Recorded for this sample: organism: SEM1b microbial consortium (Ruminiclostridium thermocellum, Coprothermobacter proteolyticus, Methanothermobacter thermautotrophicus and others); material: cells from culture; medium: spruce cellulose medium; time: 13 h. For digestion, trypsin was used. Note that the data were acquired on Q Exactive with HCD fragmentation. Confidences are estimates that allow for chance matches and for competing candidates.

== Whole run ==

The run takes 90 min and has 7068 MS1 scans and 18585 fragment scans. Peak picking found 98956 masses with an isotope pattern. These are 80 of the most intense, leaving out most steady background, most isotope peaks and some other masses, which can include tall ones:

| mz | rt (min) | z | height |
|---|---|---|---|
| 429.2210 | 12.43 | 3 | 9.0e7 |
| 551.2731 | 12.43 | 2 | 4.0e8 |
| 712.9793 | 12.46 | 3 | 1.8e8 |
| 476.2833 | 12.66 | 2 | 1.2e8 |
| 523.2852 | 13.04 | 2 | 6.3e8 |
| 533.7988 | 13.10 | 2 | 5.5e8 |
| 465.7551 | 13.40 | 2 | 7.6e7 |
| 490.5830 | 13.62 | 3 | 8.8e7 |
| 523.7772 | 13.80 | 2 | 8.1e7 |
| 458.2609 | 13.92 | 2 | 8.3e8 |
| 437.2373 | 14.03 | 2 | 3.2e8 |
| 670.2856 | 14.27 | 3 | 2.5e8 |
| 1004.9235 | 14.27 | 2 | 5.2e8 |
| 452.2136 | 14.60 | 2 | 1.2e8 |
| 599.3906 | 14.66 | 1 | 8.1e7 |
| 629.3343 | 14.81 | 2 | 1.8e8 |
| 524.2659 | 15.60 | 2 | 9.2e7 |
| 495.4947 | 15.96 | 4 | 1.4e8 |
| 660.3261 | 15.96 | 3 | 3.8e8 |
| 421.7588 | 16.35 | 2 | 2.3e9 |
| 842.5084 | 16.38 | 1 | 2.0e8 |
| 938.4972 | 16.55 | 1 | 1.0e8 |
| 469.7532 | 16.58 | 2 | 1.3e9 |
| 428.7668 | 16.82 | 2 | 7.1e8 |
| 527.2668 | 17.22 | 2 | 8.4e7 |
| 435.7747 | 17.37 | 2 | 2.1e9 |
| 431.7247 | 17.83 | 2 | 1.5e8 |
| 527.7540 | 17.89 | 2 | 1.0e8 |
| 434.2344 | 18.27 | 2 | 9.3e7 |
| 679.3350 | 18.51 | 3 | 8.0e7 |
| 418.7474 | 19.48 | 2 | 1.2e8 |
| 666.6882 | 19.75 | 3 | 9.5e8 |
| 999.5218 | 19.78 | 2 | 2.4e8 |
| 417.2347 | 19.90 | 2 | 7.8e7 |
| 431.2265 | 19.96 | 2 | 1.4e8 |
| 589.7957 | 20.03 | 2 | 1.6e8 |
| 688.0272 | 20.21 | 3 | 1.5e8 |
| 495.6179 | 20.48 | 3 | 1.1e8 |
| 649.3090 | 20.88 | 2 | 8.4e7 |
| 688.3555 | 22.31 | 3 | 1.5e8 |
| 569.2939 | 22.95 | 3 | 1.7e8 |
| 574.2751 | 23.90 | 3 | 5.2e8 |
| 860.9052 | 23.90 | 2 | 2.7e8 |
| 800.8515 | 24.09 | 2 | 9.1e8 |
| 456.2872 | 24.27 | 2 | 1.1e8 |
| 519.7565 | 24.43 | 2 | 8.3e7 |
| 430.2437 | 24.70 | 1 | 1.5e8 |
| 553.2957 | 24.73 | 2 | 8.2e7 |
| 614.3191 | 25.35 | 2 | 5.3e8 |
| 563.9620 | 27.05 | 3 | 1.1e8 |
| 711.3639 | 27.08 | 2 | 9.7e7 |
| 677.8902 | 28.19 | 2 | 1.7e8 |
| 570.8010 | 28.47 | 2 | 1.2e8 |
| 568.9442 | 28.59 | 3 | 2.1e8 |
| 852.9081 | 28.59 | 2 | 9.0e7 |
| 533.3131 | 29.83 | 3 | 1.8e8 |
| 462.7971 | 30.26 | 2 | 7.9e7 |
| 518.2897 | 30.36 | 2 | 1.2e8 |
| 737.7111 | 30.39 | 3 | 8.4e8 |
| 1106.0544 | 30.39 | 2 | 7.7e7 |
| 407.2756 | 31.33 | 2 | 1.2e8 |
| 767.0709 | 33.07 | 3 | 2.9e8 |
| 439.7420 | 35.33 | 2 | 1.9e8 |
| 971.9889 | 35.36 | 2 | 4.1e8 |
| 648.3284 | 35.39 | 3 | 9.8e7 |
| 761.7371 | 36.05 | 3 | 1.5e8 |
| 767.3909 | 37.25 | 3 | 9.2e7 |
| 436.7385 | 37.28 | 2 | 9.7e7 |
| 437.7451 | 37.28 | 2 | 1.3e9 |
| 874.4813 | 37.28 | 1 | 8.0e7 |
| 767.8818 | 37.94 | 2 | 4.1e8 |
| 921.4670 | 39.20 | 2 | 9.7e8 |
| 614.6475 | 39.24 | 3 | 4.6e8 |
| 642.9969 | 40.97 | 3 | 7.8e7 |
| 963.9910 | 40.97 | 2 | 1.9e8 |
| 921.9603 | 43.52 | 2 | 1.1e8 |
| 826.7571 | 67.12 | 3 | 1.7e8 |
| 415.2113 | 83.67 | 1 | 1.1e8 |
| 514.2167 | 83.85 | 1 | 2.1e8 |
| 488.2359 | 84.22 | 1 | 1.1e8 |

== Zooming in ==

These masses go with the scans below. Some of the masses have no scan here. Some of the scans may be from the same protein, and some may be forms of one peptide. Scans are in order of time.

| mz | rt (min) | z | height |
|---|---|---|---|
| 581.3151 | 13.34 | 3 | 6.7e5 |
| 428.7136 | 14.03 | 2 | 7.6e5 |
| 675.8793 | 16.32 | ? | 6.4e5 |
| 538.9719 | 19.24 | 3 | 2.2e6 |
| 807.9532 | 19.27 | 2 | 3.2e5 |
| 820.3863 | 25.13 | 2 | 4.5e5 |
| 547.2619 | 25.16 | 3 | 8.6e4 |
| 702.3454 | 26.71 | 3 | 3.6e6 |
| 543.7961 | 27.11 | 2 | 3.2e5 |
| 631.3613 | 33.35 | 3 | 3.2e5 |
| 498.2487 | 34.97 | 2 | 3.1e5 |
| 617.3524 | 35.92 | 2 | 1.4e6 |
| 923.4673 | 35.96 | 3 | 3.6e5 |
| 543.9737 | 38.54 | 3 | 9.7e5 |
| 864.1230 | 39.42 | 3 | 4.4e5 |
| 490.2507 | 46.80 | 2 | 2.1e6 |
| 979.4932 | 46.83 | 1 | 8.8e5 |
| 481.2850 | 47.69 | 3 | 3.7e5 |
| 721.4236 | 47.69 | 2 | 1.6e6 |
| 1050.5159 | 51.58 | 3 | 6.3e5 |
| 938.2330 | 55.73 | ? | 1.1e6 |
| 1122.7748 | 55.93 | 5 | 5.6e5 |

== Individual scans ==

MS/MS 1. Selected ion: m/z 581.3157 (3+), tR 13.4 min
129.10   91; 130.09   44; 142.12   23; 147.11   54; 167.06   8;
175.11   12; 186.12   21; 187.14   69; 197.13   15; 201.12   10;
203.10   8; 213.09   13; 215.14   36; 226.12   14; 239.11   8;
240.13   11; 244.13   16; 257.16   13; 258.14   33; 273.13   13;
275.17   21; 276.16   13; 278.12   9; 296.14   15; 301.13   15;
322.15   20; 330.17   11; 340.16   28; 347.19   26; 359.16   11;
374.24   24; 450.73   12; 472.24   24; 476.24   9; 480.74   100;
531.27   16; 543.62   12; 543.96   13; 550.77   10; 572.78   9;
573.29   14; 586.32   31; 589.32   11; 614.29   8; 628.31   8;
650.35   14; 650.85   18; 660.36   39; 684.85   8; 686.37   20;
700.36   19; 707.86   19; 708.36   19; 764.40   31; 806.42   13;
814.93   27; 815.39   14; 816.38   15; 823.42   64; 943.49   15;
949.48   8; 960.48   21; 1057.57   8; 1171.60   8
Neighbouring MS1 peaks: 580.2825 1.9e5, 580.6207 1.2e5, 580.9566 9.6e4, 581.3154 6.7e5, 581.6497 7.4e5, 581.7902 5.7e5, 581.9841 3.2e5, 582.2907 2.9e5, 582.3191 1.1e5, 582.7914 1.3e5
Sequence: ITLDKDLKDNPDVQK
Estimated confidence: 0.99
Source protein: Small ribosomal subunit protein uS4 (rpsD, B5Y961, Coprothermobacter proteolyticus)
Peak identities:
- 129.10: y(1)-H2O+
- 187.14: a(2)+
- 147.11: y(1)+
- 130.09: y(1)-NH3+
- 215.14: b(2)+
- 258.14: y(2)-NH3+
- 586.32: y(5)+
- 764.40: y(13)++
- 814.93: y(14)++
- 472.24: y(8)++
- 374.24: y(3)+
- 275.17: y(2)+
- 686.37: b(6)+
- 708.36: y(12)++ 13C
- 707.86: y(12)++
- 700.36: y(6)+
- 650.85: y(11)++ 13C
- 197.13: b(2)-H2O+
- 943.49: y(8)+
- 650.35: y(11)++
- 815.39: y(7)+
- 257.16: y(2)-H2O+
- 543.96: y(14)+++ 13C
- 806.42: y(14)-NH3++
- 543.62: y(14)+++
- 359.16: DKD internal
- 330.17: TLD internal
- 1171.60: y(10)+
- 684.85: b(12)++
Probable co-eluting peptide: TTHYALEAEK/2 at m/z 581.79, with b(2)+ 203.10, y(2)+ 276.16, b(3)+ 340.16, y(3)+ 347.19, y(4)+ 476.24, y(5)+ 589.32, y(6)+ 660.36, y(7)+ 823.42, y(8)+ 960.48

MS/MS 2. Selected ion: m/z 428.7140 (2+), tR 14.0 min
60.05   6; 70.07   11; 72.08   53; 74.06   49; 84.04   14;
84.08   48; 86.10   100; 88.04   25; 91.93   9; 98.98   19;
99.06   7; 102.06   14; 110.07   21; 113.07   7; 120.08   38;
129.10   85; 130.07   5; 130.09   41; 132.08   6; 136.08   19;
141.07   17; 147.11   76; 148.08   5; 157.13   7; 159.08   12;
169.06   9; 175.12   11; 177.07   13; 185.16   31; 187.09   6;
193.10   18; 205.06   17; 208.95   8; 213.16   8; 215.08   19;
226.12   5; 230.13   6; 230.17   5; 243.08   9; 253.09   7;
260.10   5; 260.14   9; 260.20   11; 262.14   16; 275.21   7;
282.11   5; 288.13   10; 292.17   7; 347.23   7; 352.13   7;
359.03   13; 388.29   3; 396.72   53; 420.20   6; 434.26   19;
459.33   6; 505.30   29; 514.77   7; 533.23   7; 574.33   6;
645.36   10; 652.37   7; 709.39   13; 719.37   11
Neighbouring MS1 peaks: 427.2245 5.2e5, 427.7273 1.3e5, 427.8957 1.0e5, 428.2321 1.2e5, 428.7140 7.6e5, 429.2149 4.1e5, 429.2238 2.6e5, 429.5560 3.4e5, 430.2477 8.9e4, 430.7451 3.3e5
Sequence: M(+15.99)GFASSIK
Estimated confidence: 0.99
Source protein: Small ribosomal subunit protein uS4 (rpsD, B5Y961, Coprothermobacter proteolyticus)
Peak identities:
- 86.10: Imm-L/I
- 129.10: y(1)-H2O+
- 147.11: y(1)+
- 396.72: precursor-CH4SO++
- 84.08: Imm-K-NH3
- 130.09: y(1)-NH3+
- 120.08: Imm-F
- 505.30: y(5)+
- 434.26: y(4)+
- 205.06: b(2)+
- 141.07: b(2)-CH4SO+
- 709.39: y(7)+
- 177.07: a(2)+
- 260.20: y(2)+
- 288.13: b(3)-CH4SO+
- 347.23: y(3)+
- 533.23: b(6)-CH4SO+
- 652.37: y(6)+
- 352.13: b(3)+
- 420.20: precursor-NH3++
- 60.05: Imm-S

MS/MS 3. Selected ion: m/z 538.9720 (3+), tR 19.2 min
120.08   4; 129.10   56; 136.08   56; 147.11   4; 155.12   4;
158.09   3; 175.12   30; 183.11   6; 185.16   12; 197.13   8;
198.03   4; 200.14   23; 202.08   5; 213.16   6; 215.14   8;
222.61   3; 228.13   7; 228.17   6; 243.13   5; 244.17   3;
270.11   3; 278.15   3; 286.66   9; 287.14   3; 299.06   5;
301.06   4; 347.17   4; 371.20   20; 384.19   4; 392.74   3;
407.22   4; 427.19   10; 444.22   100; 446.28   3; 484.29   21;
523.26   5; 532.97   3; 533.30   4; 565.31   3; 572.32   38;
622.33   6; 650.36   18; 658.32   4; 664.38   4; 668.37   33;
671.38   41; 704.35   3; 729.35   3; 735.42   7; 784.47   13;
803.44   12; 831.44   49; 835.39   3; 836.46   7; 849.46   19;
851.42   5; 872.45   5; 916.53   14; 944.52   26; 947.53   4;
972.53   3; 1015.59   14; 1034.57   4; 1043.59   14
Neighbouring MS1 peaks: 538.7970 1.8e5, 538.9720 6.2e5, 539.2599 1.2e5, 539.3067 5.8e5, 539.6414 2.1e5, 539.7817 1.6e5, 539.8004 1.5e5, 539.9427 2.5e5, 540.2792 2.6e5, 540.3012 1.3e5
Sequence: RVDIPSYLVKPGDR
Estimated confidence: 0.99
Source protein: Small ribosomal subunit protein uS4 (rpsD, B5Y961, Coprothermobacter proteolyticus)
Peak identities:
- 444.22: y(4)+
- 136.08: Imm-Y
- 831.44: b(7)+
- 671.38: y(6)+
- 572.32: y(5)+
- 668.37: b(6)+
- 175.12: y(1)+
- 944.52: b(8)+
- 484.29: b(4)+
- 371.20: b(3)+
- 650.36: b(6)-H2O+
- 916.53: a(8)+
- 1043.59: b(9)+
- 1015.59: a(9)+
- 784.47: y(7)+
- 803.44: a(7)+
- 185.16: LV-CO internal
- 427.19: y(4)-NH3+
- 286.66: y(5)++
- 213.16: LV internal
- 228.17: VK internal
- 407.22: b(7)-H2O++
- 533.30: precursor-NH3+++
- 947.53: y(8)+
- 120.08: b(2)-NH3++
- 1034.57: y(9)+
- 347.17: y(3)+
- 278.15: y(5)-NH3++
- 158.09: y(1)-NH3+
- 270.11: PGD internal
- 222.61: y(4)++
- 532.97: precursor-H2O+++
- 392.74: y(7)++
Probable co-eluting peptide: LETLVYNAR/2 at m/z 539.80, with b(2)+ 243.13, y(4)+ 523.26, y(5)+ 622.33, y(6)+ 735.42, y(7)+ 836.46

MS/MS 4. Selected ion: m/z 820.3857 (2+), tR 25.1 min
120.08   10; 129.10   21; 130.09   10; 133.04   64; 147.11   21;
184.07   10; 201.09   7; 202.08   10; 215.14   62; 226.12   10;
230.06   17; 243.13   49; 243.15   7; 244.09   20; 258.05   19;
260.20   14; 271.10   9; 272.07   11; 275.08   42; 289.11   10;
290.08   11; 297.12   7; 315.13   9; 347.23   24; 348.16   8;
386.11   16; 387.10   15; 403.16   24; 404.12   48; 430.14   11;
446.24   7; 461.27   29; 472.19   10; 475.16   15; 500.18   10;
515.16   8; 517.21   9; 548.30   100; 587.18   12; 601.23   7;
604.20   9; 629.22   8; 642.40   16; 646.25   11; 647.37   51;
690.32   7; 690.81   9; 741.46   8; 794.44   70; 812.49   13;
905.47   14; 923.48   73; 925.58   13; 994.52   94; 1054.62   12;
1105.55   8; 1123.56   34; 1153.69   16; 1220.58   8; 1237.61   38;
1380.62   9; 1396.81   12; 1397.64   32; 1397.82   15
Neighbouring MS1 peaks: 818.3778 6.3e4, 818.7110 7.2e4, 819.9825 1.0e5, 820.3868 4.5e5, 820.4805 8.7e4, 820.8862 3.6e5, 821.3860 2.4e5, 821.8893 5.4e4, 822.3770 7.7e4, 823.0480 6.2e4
Sequence: LEC(+57.02)NEAEFVSNSLK
Estimated confidence: 0.99
Source protein: Type IV pilus assembly PilZ (Cthe_0888, A3DDU3, Acetivibrio thermocellus)
Peak identities:
- 548.30: y(5)+
- 994.52: y(9)+
- 923.48: y(8)+
- 794.44: y(7)+
- 133.04: Imm-C(cam)
- 215.14: a(2)+
- 647.37: y(6)+
- 243.13: b(2)+
- 404.12: EC(+57.02)N internal
- 275.08: C(+57.02)N internal
- 1237.61: y(11)+
- 1123.56: y(10)+
- 1397.64: y(12)+
- 461.27: y(4)+
- 403.16: b(3)+
- 347.23: y(3)+
- 129.10: y(1)-H2O+
- 147.11: y(1)+
- 244.09: NE internal
- 386.11: EC(+57.02)N-H2O internal
- 475.16: C(+57.02)NEA internal
- 905.47: y(8)-H2O+
- 260.20: y(2)+
- 272.07: EC(+57.02)-H2O internal
- 646.25: b(5)+
- 290.08: EC(+57.02) internal
- 184.07: SN-H2O internal
- 500.18: b(4)-NH3+
- 120.08: Imm-F
- 202.08: SN internal
- 130.09: y(1)-NH3+
- 289.11: SNS internal
- 1380.62: y(12)-NH3+
- 271.10: SNS-H2O internal
- 517.21: b(4)+
- 315.13: NEA internal
- 690.81: y(12)-NH3++
- 629.22: b(5)-NH3+
- 1220.58: y(11)-NH3+
- 1105.55: y(10)-H2O+
- 348.16: AEF internal
- 690.32: y(12)-H2O++
- 297.12: NEA-H2O internal
- 201.09: EA internal

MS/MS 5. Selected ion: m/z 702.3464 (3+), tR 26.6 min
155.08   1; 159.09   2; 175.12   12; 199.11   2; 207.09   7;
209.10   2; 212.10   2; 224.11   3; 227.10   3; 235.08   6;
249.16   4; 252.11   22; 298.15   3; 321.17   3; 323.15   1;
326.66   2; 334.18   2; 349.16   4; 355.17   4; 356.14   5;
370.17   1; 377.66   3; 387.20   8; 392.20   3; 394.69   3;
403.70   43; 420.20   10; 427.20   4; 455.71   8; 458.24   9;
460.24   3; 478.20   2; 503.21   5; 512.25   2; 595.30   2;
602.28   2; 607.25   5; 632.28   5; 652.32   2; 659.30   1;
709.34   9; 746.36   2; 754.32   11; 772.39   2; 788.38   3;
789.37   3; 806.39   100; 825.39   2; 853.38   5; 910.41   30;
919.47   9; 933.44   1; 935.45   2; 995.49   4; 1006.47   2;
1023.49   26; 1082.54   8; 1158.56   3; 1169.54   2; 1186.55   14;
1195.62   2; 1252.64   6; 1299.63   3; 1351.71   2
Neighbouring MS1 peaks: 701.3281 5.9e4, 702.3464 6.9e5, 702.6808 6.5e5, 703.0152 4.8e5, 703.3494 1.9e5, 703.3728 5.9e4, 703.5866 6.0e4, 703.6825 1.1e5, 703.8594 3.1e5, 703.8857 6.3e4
Sequence: IGEIYVYPFLGHTHMGDR
Estimated confidence: 0.75
Other contenders: something unlisted 0.25
Source protein: Uncharacterized protein (Cst_c11200, L7VNT3, Thermoclostridium stercorarium), if the peptide is right
Peak identities:
- 910.41: y(8)+
- 1023.49: y(9)+
- 175.12: y(1)+
- 455.71: y(8)++
- 853.38: y(7)+
- 427.20: y(7)++
- 512.25: y(9)++
- 478.20: y(4)+
- 1006.47: y(9)-NH3+

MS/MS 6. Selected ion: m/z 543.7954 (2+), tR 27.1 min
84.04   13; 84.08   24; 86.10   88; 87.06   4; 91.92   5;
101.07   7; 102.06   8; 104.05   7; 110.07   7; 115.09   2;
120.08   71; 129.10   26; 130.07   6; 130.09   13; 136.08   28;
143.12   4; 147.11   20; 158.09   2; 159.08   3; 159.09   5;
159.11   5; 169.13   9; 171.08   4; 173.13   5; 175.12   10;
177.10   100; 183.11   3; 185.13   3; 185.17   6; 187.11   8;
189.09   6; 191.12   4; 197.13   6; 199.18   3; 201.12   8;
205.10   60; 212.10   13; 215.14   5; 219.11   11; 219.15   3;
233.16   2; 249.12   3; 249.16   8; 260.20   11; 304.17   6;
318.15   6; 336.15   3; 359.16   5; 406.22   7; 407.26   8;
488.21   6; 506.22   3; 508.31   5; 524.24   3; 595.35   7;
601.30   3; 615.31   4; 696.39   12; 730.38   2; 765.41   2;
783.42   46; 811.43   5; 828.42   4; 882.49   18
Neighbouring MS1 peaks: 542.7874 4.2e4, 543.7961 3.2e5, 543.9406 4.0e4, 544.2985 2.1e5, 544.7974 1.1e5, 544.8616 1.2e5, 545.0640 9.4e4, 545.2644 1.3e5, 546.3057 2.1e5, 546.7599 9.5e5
Sequence: GFVSTSTFLK
Estimated confidence: 0.99
Source protein: Phosphate butyryltransferase (ptb1, B5Y8N1, Coprothermobacter proteolyticus)
Peak identities:
- 177.10: a(2)+
- 86.10: Imm-L/I
- 120.08: Imm-F
- 205.10: b(2)+
- 783.42: y(7)+
- 129.10: y(1)-H2O+
- 84.08: Imm-K-NH3
- 147.11: y(1)+
- 882.49: y(8)+
- 130.09: y(1)-NH3+
- 696.39: y(6)+
- 260.20: y(2)+
- 407.26: y(3)+
- 187.11: VS internal
- 595.35: y(5)+
- 318.15: STF-H2O internal
- 304.17: b(3)+
- 189.09: ST internal
- 159.11: VS-CO internal
- 508.31: y(4)+
- 171.08: ST-H2O internal
- 249.12: TF internal
- 336.15: STF internal
- 765.41: y(7)-H2O+

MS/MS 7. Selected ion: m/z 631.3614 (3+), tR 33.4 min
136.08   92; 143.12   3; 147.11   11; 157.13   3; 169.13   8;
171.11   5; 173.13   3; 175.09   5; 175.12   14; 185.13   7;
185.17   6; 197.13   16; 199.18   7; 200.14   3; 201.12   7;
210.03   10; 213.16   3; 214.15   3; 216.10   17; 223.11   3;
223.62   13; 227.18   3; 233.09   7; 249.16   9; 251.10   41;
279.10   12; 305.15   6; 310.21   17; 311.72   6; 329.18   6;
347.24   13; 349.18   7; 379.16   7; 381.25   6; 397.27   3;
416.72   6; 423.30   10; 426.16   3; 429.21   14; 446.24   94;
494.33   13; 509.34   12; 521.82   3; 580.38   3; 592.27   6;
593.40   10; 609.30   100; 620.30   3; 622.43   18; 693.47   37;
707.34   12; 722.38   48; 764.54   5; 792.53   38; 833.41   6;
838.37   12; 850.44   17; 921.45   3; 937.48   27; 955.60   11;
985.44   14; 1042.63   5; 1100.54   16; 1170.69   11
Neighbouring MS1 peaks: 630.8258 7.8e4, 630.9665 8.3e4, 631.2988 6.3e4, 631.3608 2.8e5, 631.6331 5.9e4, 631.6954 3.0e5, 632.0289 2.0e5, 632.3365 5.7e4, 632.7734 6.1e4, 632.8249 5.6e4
Sequence: KAPVLIAVYSQIYPSSR
Estimated confidence: 0.99
Source protein: Nitroreductase (COPRO5265_0380, B5Y7J9, Coprothermobacter proteolyticus)
Peak identities:
- 609.30: y(5)+
- 446.24: y(4)+
- 136.08: Imm-Y
- 722.38: y(6)+
- 251.10: YS internal
- 792.53: b(8)+
- 693.47: b(7)+
- 937.48: y(8)+
- 622.43: b(6)+
- 850.44: y(7)+
- 310.21: PVL internal
- 216.10: SQ internal
- 197.13: PV internal
- 1100.54: y(9)+
- 429.21: y(4)-NH3+
- 175.12: y(1)+
- 494.33: PVLIA internal
- 223.62: y(4)++
- 347.24: b(7)++
- 509.34: b(5)+
- 1170.69: b(11)+
- 955.60: b(9)+
- 423.30: PVLI internal
- 593.40: PVLIAV internal
- 169.13: PV-CO internal
- 185.13: IA internal
- 233.09: YS-H2O internal
- 379.16: YSQ internal
- 199.18: LI-CO internal
- 349.18: y(3)+
- 833.41: y(7)-NH3+
- 185.17: VL-CO internal
- 311.72: b(6)++
- 305.15: y(5)++
- 592.27: y(5)-NH3+
- 381.25: APVL internal
- 329.18: SQI internal
- 416.72: y(7)-H2O++
- 1042.63: b(10)+
- 764.54: a(8)+
- 171.11: AV internal
- 157.13: IA-CO internal
- 223.11: YS-CO internal
- 143.12: AV-CO internal
- 213.16: VL internal
- 200.14: b(2)+
- 227.18: LI internal

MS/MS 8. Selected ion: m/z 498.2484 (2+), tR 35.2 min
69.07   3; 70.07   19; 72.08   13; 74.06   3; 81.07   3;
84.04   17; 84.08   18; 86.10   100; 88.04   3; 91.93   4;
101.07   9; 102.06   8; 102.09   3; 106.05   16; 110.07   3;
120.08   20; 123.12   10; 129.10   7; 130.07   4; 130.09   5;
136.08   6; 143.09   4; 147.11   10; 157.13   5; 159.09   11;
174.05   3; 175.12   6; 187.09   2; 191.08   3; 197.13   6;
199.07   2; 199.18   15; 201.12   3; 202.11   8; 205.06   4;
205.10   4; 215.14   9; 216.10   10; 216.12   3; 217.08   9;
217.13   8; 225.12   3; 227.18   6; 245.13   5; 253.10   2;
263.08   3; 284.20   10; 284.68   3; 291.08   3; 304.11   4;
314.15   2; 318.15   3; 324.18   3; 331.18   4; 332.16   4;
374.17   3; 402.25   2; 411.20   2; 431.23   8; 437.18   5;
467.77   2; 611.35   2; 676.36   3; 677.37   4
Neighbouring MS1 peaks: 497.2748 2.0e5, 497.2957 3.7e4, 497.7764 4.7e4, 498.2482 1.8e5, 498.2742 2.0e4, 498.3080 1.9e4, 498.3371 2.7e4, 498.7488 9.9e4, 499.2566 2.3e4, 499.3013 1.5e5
Sequence: LLGM(+15.99)PFSQS
Estimated confidence: 0.95
Source protein: Large ribosomal subunit protein uL5 (rplE, A3DJI4, Acetivibrio thermocellus)
Peak identities:
- 86.10: Imm-L/I
- 120.08: Imm-F
- 70.07: Imm-P
- 84.04: Imm-Q-NH3
- 106.05: y(1)+
- 199.18: a(2)+
- 284.20: b(3)+
- 216.10: y(2)-H2O+
- 101.07: Imm-Q
- 217.08: y(2)-NH3+
- 431.23: b(4)+
- 217.13: PF-CO internal
- 227.18: b(2)+
- 245.13: PF internal
- 205.06: GM(+15.99) internal
- 332.16: PFS internal
- 304.11: y(3)-NH3+
- 88.04: y(1)-H2O+
- 318.15: LGM(+15.99) internal
- 611.35: b(6)-CH4SO+
- 314.15: PFS-H2O internal

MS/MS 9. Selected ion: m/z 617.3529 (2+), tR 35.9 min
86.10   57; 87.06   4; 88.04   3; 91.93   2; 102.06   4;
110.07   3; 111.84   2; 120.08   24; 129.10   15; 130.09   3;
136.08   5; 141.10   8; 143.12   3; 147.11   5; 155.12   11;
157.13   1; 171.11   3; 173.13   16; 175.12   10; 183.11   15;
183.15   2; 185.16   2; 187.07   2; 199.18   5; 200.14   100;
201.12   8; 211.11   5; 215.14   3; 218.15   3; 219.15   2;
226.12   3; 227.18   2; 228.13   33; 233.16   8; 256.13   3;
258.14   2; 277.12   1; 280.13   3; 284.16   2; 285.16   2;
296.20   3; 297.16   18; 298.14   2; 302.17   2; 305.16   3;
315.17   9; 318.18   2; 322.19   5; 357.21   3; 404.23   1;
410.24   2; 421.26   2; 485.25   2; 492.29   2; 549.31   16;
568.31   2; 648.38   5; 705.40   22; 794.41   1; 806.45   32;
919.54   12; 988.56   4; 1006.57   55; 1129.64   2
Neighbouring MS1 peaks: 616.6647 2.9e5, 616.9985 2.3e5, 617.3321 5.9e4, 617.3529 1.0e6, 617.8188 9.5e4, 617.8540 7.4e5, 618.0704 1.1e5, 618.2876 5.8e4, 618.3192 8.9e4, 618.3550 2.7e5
Sequence: NISLTGVGAVFR
Estimated confidence: 0.99
Source protein: Type IV pilus assembly PilZ (Cthe_0888, A3DDU3, Acetivibrio thermocellus)
Peak identities:
- 200.14: a(2)+
- 86.10: Imm-L/I
- 1006.57: y(10)+
- 228.13: b(2)+
- 806.45: y(8)+
- 120.08: Imm-F
- 705.40: y(7)+
- 297.16: b(3)-H2O+
- 549.31: y(5)+
- 173.13: IS-CO internal
- 183.11: IS-H2O internal
- 919.54: y(9)+
- 175.12: y(1)+
- 315.17: b(3)+
- 201.12: IS internal
- 211.11: b(2)-NH3+
- 648.38: y(6)+
- 322.19: y(2)+
- 87.06: a(1)+
- 988.56: y(10)-H2O+
- 305.16: y(2)-NH3+
- 215.14: LT internal
- 143.12: AV-CO internal
- 171.11: AV internal
- 298.14: b(3)-NH3+
- 410.24: b(4)-H2O+
- 492.29: y(4)+
- 302.17: SLT internal
- 421.26: y(3)+
- 258.14: TGV internal
- 284.16: SLT-H2O internal
- 318.18: AVF internal
- 568.31: b(6)-H2O+
- 285.16: GVGA internal
- 404.23: y(3)-NH3+

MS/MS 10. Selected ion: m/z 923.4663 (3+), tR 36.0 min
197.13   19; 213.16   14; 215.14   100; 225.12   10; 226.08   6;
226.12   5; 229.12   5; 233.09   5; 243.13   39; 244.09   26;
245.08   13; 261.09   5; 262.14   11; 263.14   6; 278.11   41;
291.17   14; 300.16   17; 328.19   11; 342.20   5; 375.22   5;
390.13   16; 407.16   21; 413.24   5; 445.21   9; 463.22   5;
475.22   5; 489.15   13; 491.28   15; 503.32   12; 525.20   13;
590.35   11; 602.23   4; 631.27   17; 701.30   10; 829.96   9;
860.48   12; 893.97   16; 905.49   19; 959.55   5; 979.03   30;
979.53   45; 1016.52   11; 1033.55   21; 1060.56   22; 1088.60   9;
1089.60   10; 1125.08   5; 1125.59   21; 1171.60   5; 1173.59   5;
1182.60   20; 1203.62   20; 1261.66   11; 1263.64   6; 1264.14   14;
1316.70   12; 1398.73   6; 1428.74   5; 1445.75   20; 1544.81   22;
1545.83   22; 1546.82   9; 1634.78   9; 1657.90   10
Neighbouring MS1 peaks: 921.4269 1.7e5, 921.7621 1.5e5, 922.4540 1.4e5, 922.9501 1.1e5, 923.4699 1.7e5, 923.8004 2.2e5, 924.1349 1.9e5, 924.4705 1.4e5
Sequence: EIYNEYGLEIVEIDEVNKDKLDK
Estimated confidence: 0.99
Source protein: Type IV pilus assembly PilZ (Cthe_0888, A3DDU3, Acetivibrio thermocellus)
Peak identities:
- 215.14: a(2)+
- 979.53: y(17)++ 13C
- 278.11: YN internal
- 243.13: b(2)+
- 979.03: y(17)++
- 244.09: NE internal
- 1060.56: y(18)++
- 1544.81: y(13)+
- 407.16: YNE internal
- 1203.62: y(10)+
- 1445.75: y(12)+
- 300.16: GLE internal
- 631.27: b(5)-H2O+
- 893.97: y(15)++
- 213.16: IV internal
- 1264.14: y(21)++ 13C
- 245.08: DE internal
- 1316.70: y(11)+
- 860.48: y(7)+
- 503.32: y(4)+
- 262.14: y(2)+
- 225.12: b(2)-H2O+
- 1657.90: y(14)+
- 1089.60: y(9)+ 13C
- 1088.60: y(9)+
- 1263.64: y(21)++
- 226.08: NE-H2O internal
- 1173.59: y(20)-NH3++
- 375.22: y(3)+
- 229.12: VE internal
- 342.20: EIV internal
- 463.22: EYGL internal
- 959.55: y(8)+
- 413.24: GLEI internal
- 1125.08: y(19)++

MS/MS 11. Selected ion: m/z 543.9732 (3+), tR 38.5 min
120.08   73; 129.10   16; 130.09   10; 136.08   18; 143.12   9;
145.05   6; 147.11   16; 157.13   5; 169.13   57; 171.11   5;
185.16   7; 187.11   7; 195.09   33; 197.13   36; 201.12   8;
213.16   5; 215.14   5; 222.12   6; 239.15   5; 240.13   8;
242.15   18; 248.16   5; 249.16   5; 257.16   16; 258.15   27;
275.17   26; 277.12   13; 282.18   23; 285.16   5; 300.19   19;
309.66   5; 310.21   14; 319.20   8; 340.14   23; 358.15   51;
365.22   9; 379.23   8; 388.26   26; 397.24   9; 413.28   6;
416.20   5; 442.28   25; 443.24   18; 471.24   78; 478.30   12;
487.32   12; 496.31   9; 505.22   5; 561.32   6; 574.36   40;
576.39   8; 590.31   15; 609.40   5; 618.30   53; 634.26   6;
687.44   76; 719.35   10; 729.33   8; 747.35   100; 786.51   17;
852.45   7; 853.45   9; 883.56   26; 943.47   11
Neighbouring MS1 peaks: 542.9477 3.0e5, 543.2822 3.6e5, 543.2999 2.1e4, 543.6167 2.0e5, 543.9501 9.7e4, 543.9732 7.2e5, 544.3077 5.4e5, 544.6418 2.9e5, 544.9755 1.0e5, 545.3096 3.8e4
Sequence: HGYIFEPVLSVIQK
Estimated confidence: 0.99
Source protein: Type IV pilus assembly PilZ (Cthe_0888, A3DDU3, Acetivibrio thermocellus)
Peak identities:
- 747.35: b(6)+
- 471.24: b(4)+
- 687.44: y(6)+
- 120.08: Imm-F
- 169.13: PV-CO internal
- 618.30: b(5)+
- 358.15: b(3)+
- 574.36: y(5)+
- 197.13: PV internal
- 195.09: b(2)+
- 258.15: y(2)-NH3+
- 883.56: y(8)+
- 388.26: y(3)+
- 275.17: y(2)+
- 442.28: y(8)++
- 340.14: b(3)-H2O+
- 282.18: VLS-H2O internal
- 300.19: VLS internal
- 443.24: a(4)+
- 242.15: IQ internal
- 136.08: Imm-Y
- 786.51: y(7)+
- 129.10: y(1)-H2O+
- 147.11: y(1)+
- 257.16: y(2)-H2O+
- 590.31: a(5)+
- 310.21: PVL internal
- 277.12: FE internal
- 487.32: y(4)+
- 943.47: b(8)+
- 719.35: a(6)+
- 130.09: y(1)-NH3+
- 397.24: PVLS internal
- 496.31: PVLSV internal
- 729.33: b(6)-H2O+
- 201.12: LS internal
- 187.11: SV internal
- 185.16: VL-CO internal
- 413.28: LSVI internal
- 609.40: PVLSVI internal
- 309.66: b(5)++
- 213.16: VL internal

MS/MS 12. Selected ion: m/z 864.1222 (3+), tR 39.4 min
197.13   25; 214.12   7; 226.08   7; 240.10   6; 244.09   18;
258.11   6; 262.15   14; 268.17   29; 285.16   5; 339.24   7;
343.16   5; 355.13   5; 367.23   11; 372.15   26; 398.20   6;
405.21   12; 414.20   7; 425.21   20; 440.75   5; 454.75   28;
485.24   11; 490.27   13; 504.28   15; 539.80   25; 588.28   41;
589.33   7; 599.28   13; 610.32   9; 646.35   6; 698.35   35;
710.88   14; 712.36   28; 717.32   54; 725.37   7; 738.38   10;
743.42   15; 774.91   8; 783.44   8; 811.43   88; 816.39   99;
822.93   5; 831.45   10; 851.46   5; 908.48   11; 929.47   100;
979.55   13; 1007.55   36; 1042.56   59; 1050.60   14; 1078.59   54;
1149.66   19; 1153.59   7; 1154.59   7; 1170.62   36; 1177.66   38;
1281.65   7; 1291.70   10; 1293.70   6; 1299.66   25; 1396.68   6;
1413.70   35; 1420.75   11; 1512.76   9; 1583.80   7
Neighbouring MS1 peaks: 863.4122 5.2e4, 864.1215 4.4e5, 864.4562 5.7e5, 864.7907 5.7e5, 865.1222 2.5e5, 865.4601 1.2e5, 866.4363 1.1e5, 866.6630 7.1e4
Sequence: VPSREEIPVAVNEQLIVEYYSR
Estimated confidence: 0.99
Source protein: Small ribosomal subunit protein uS4 (rpsD, B5Y961, Coprothermobacter proteolyticus)
Peak identities:
- 929.47: y(7)+
- 816.39: y(6)+
- 811.43: b(7)+
- 1042.56: y(8)+
- 1078.59: b(10)+
- 717.32: y(5)+
- 588.28: y(4)+
- 1177.66: b(11)+
- 1170.62: y(9)+
- 1007.55: b(9)+
- 698.35: b(6)+
- 1413.70: y(11)+
- 268.17: PVA internal
- 454.75: b(8)++
- 712.36: PSREEI internal
- 372.15: NEQ internal
- 197.13: b(2)+
- 1299.66: y(10)+
- 539.80: b(10)++
- 425.21: y(3)+
- 1149.66: a(11)+
- 244.09: NE internal
- 504.28: b(9)++
- 262.15: y(2)+
- 710.88: b(13)++
- 1050.60: a(10)+
- 979.55: a(9)+
- 599.28: PSREE internal
- 367.23: PVAV internal
- 1420.75: b(13)+
- 485.24: NEQL internal
- 908.48: b(8)+
- 1291.70: b(12)+
- 831.45: b(15)++
- 610.32: PVAVNE internal
- 1512.76: y(12)+
- 783.44: a(7)+
- 774.91: b(14)++
- 414.20: AVNE internal
- 1154.59: y(9)-NH3+ 13C
- 589.33: b(11)++
- 1281.65: y(10)-H2O+
- 214.12: VN internal
- 1583.80: y(13)+
- 1153.59: y(9)-NH3+
- 226.08: NE-H2O internal
- 258.11: EQ internal
- 1396.68: y(11)-NH3+
- 240.10: EQ-H2O internal
- 646.35: b(12)++
- 343.16: VNE internal
- 822.93: b(15)-NH3++
- 285.16: b(5)++

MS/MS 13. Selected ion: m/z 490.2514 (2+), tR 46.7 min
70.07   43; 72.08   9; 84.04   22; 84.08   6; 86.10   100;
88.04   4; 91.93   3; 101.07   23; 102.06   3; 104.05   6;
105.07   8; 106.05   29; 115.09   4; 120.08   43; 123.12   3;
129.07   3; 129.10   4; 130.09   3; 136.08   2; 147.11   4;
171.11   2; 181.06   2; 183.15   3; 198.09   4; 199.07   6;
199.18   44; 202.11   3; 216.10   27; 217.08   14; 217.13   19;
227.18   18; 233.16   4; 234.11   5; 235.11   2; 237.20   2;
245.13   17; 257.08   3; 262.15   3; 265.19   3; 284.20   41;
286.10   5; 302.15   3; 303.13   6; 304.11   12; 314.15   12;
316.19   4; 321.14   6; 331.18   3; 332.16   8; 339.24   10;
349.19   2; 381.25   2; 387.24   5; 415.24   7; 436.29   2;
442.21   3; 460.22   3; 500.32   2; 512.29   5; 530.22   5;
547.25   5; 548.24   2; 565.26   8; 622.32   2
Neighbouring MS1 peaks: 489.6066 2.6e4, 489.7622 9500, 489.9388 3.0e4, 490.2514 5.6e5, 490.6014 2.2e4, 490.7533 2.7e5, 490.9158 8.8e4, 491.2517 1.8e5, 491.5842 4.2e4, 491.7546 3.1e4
Compared with scan 8, the neutral mass is about 15.99 Da lighter. Shared peaks include that scan's b(2)+, b(3)+ and y(1)+. Moved by the same mass: scan 8's b(4)+ to 415.24.
Sequence: LLGMPFSQS
Estimated confidence: 0.99
Source protein: Large ribosomal subunit protein uL5 (rplE, A3DJI4, Acetivibrio thermocellus)
Peak identities:
- 86.10: Imm-L/I
- 199.18: a(2)+
- 70.07: Imm-P
- 120.08: Imm-F
- 284.20: b(3)+
- 106.05: y(1)+
- 216.10: y(2)-H2O+
- 101.07: Imm-Q
- 84.04: Imm-Q-NH3
- 217.13: PF-CO internal
- 227.18: b(2)+
- 245.13: PF internal
- 217.08: y(2)-NH3+
- 304.11: y(3)-NH3+
- 314.15: PFS-H2O internal
- 332.16: PFS internal
- 565.26: y(5)+
- 415.24: b(4)+
- 104.05: Imm-M
- 303.13: y(3)-H2O+
- 321.14: y(3)+
- 387.24: a(4)+
- 234.11: y(2)+
- 512.29: b(5)+
- 547.25: y(5)-H2O+
- 88.04: y(1)-H2O+
- 460.22: PFSQ internal
- 302.15: LGM internal
- 548.24: y(5)-NH3+
- 235.11: FS internal
- 171.11: LG internal

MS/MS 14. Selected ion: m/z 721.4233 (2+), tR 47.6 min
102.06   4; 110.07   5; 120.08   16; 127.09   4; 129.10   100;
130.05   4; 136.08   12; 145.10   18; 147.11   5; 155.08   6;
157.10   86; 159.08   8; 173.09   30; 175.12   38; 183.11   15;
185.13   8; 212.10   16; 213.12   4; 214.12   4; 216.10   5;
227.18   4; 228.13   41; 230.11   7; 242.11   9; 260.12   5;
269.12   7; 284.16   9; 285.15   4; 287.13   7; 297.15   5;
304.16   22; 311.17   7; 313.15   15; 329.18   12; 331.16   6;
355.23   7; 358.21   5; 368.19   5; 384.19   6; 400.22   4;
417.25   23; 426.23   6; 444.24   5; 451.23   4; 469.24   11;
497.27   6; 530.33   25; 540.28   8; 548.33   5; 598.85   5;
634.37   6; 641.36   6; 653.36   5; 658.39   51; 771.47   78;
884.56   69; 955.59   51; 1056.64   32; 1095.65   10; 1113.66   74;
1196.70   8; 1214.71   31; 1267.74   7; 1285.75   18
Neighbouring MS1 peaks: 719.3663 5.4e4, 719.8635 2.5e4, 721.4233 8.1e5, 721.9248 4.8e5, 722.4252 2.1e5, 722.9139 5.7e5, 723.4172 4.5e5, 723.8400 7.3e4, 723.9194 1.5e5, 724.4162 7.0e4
Sequence: GVATGTALLQLLER
Estimated confidence: 0.99
Source protein: Small ribosomal subunit protein uS4 (rpsD, B5Y961, Coprothermobacter proteolyticus)
Peak identities:
- 129.10: a(2)+
- 157.10: b(2)+
- 771.47: y(6)+
- 1113.66: y(10)+
- 884.56: y(7)+
- 955.59: y(8)+
- 658.39: y(5)+
- 228.13: b(3)+
- 175.12: y(1)+
- 1056.64: y(9)+
- 1214.71: y(11)+
- 173.09: AT internal
- 530.33: y(4)+
- 417.25: y(3)+
- 304.16: y(2)+
- 145.10: AT-CO internal
- 1285.75: y(12)+
- 212.10: ATG-H2O internal
- 329.18: b(4)+
- 469.24: b(6)-H2O+
- 1095.65: y(10)-H2O+
- 242.11: TGT-H2O internal
- 159.08: TG internal
- 185.13: AL internal
- 1196.70: y(11)-H2O+
- 540.28: b(7)-H2O+
- 230.11: ATG internal
- 1267.74: b(13)+
- 355.23: LLQ internal
- 311.17: b(4)-H2O+
- 287.13: y(2)-NH3+
- 331.16: ATGT internal
- 641.36: y(5)-NH3+
- 155.08: AT-H2O internal
- 634.37: y(12)-H2O++
- 368.19: b(5)-H2O+
- 260.12: TGT internal
- 653.36: b(8)-H2O+
- 548.33: y(10)-H2O++
- 598.85: y(11)-H2O++
- 227.18: LL internal
- 400.22: y(3)-NH3+
- 102.06: Imm-E

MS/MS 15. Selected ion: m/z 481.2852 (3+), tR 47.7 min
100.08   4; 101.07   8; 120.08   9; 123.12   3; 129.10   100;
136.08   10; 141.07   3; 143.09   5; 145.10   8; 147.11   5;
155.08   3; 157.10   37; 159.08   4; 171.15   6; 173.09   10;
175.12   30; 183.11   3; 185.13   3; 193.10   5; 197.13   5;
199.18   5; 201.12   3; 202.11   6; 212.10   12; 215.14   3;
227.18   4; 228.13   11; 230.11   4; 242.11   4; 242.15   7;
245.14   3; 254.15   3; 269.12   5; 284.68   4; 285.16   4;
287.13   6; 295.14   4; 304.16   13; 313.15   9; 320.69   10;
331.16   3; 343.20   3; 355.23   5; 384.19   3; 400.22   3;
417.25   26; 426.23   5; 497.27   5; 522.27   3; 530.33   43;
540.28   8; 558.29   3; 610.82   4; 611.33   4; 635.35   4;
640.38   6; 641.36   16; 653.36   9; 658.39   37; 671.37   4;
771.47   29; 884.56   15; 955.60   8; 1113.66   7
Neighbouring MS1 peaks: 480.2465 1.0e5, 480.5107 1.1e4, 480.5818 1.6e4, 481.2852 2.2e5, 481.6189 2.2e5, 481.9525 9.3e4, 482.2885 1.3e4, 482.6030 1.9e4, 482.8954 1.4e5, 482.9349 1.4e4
The same neutral mass as scan 14, at another charge and at about the same time. Shared peaks include scan 14's y(2)+, y(3)+, y(4)+, y(5)+, y(6)+, y(7)+, y(8)+ and y(10)+.
Sequence: GVATGTALLQLLER
Estimated confidence: 0.99
Source protein: Small ribosomal subunit protein uS4 (rpsD, B5Y961, Coprothermobacter proteolyticus)
Peak identities:
- 129.10: a(2)+
- 530.33: y(4)+
- 658.39: y(5)+
- 157.10: b(2)+
- 175.12: y(1)+
- 771.47: y(6)+
- 417.25: y(3)+
- 641.36: y(5)-NH3+
- 884.56: y(7)+
- 304.16: y(2)+
- 212.10: ATG-H2O internal
- 228.13: b(3)+
- 173.09: AT internal
- 320.69: y(5)-H2O++
- 653.36: b(8)-H2O+
- 145.10: AT-CO internal
- 101.07: Imm-Q
- 540.28: b(7)-H2O+
- 955.60: y(8)+
- 242.15: LQ internal
- 1113.66: y(10)+
- 287.13: y(2)-NH3+
- 640.38: y(5)-H2O+
- 355.23: LLQ internal
- 199.18: LL-CO internal
- 230.11: ATG internal
- 159.08: TG internal
- 227.18: LL internal
- 671.37: b(8)+
- 331.16: ATGT internal
- 155.08: AT-H2O internal
- 185.13: AL internal
- 400.22: y(3)-NH3+
- 141.07: TG-H2O internal
- 343.20: GTAL internal
- 558.29: b(7)+

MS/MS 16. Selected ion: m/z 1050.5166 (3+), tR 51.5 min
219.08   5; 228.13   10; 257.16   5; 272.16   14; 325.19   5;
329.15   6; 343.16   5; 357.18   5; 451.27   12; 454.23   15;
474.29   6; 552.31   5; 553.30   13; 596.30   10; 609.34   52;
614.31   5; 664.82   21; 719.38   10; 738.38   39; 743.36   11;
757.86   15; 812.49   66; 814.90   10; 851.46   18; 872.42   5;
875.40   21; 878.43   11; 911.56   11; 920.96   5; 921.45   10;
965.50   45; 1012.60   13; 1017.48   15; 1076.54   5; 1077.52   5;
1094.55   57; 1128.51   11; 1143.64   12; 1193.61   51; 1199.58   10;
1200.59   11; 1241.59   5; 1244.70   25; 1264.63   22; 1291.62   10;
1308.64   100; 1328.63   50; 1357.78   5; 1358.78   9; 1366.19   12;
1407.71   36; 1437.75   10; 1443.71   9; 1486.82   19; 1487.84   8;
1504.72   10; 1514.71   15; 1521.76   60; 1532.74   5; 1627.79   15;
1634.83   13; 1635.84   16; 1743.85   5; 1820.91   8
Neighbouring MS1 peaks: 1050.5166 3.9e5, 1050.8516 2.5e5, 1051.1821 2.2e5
Sequence: SIAM(+15.99)NEGRPNLEWLNVDVENLEGTYLR with an M+1 precursor
Estimated confidence: 0.98
Source protein: Small ribosomal subunit protein uS4 (rpsD, B5Y961, Coprothermobacter proteolyticus)
Peak identities:
- 1308.64: y(11)+
- 1521.76: y(13)+
- 1094.55: y(9)+
- 609.34: y(5)+
- 1193.61: y(10)+
- 1328.63: b(12)+
- 965.50: y(8)+
- 738.38: y(6)+
- 1407.71: y(12)+
- 1264.63: b(12)-CH4SO+
- 664.82: b(12)++
- 875.40: b(8)+
- 851.46: y(7)+
- 1635.84: y(14)+ 13C
- 757.86: b(13)++
- 1627.79: b(14)+
- 1514.71: b(13)+
- 454.23: PNLE internal
- 272.16: b(3)+
- 1634.83: y(14)+
- 451.27: y(3)+
- 1200.59: b(11)+ 13C
- 1504.72: y(13)-NH3+
- 1291.62: y(11)-NH3+
- 228.13: NL internal
- 1199.58: b(11)+
- 1820.91: y(15)+
- 329.15: NVD internal
- 1077.52: y(9)-NH3+
- 1076.54: y(9)-H2O+
- 552.31: y(4)+
- 325.19: PNL internal
- 219.08: AM(+15.99) internal
- 343.16: VEN internal
- 357.18: NLE internal
- 920.96: b(16)++

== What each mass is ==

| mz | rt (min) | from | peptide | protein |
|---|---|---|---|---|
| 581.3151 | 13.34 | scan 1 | ITLDKDLKDNPDVQK | rpsD |
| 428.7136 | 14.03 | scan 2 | M(+15.99)GFASSIK | rpsD |
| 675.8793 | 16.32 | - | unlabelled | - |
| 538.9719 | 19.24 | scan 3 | RVDIPSYLVKPGDR | rpsD |
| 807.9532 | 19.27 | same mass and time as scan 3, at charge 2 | RVDIPSYLVKPGDR | rpsD |
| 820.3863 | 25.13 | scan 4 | LEC(+57.02)NEAEFVSNSLK | Type IV pilus assembly PilZ (A3DDU3) |
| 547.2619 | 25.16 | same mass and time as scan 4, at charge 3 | LEC(+57.02)NEAEFVSNSLK | Type IV pilus assembly PilZ (A3DDU3) |
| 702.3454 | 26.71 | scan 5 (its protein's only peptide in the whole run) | IGEIYVYPFLGHTHMGDR (uncertain) | Uncharacterized protein (L7VNT3), if the peptide is right (rests on one peptide) |
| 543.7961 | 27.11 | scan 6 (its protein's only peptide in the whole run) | GFVSTSTFLK | ptb1 (rests on one peptide) |
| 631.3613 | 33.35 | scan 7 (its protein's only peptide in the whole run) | KAPVLIAVYSQIYPSSR | Nitroreductase (B5Y7J9) (rests on one peptide) |
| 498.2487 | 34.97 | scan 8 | LLGM(+15.99)PFSQS | rplE |
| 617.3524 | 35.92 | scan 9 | NISLTGVGAVFR | Type IV pilus assembly PilZ (A3DDU3) |
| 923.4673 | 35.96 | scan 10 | EIYNEYGLEIVEIDEVNKDKLDK | Type IV pilus assembly PilZ (A3DDU3) |
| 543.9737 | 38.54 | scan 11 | HGYIFEPVLSVIQK | Type IV pilus assembly PilZ (A3DDU3) |
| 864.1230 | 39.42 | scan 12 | VPSREEIPVAVNEQLIVEYYSR | rpsD |
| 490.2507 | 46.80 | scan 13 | LLGMPFSQS | rplE |
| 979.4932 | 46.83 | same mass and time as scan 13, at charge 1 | LLGMPFSQS | rplE |
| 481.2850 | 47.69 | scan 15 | GVATGTALLQLLER | rpsD |
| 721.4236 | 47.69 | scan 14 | GVATGTALLQLLER | rpsD |
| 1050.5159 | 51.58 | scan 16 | SIAM(+15.99)NEGRPNLEWLNVDVENLEGTYLR with an M+1 precursor | rpsD |
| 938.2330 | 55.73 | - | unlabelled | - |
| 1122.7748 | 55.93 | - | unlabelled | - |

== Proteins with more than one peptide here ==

- Scans 1, 2, 3, 12, 14, 15 and 16: 6 peptides of Small ribosomal subunit protein uS4 (rpsD, B5Y961, Coprothermobacter proteolyticus). These scans cover residues 87-100, 109-116 and 133-210 of its 210 residues.
- Scans 4, 9, 10 and 11: 4 peptides of Type IV pilus assembly PilZ (Cthe_0888, A3DDU3, Acetivibrio thermocellus). These scans cover residues 38-51, 146-157, 193-215 and 220-233 of its 233 residues.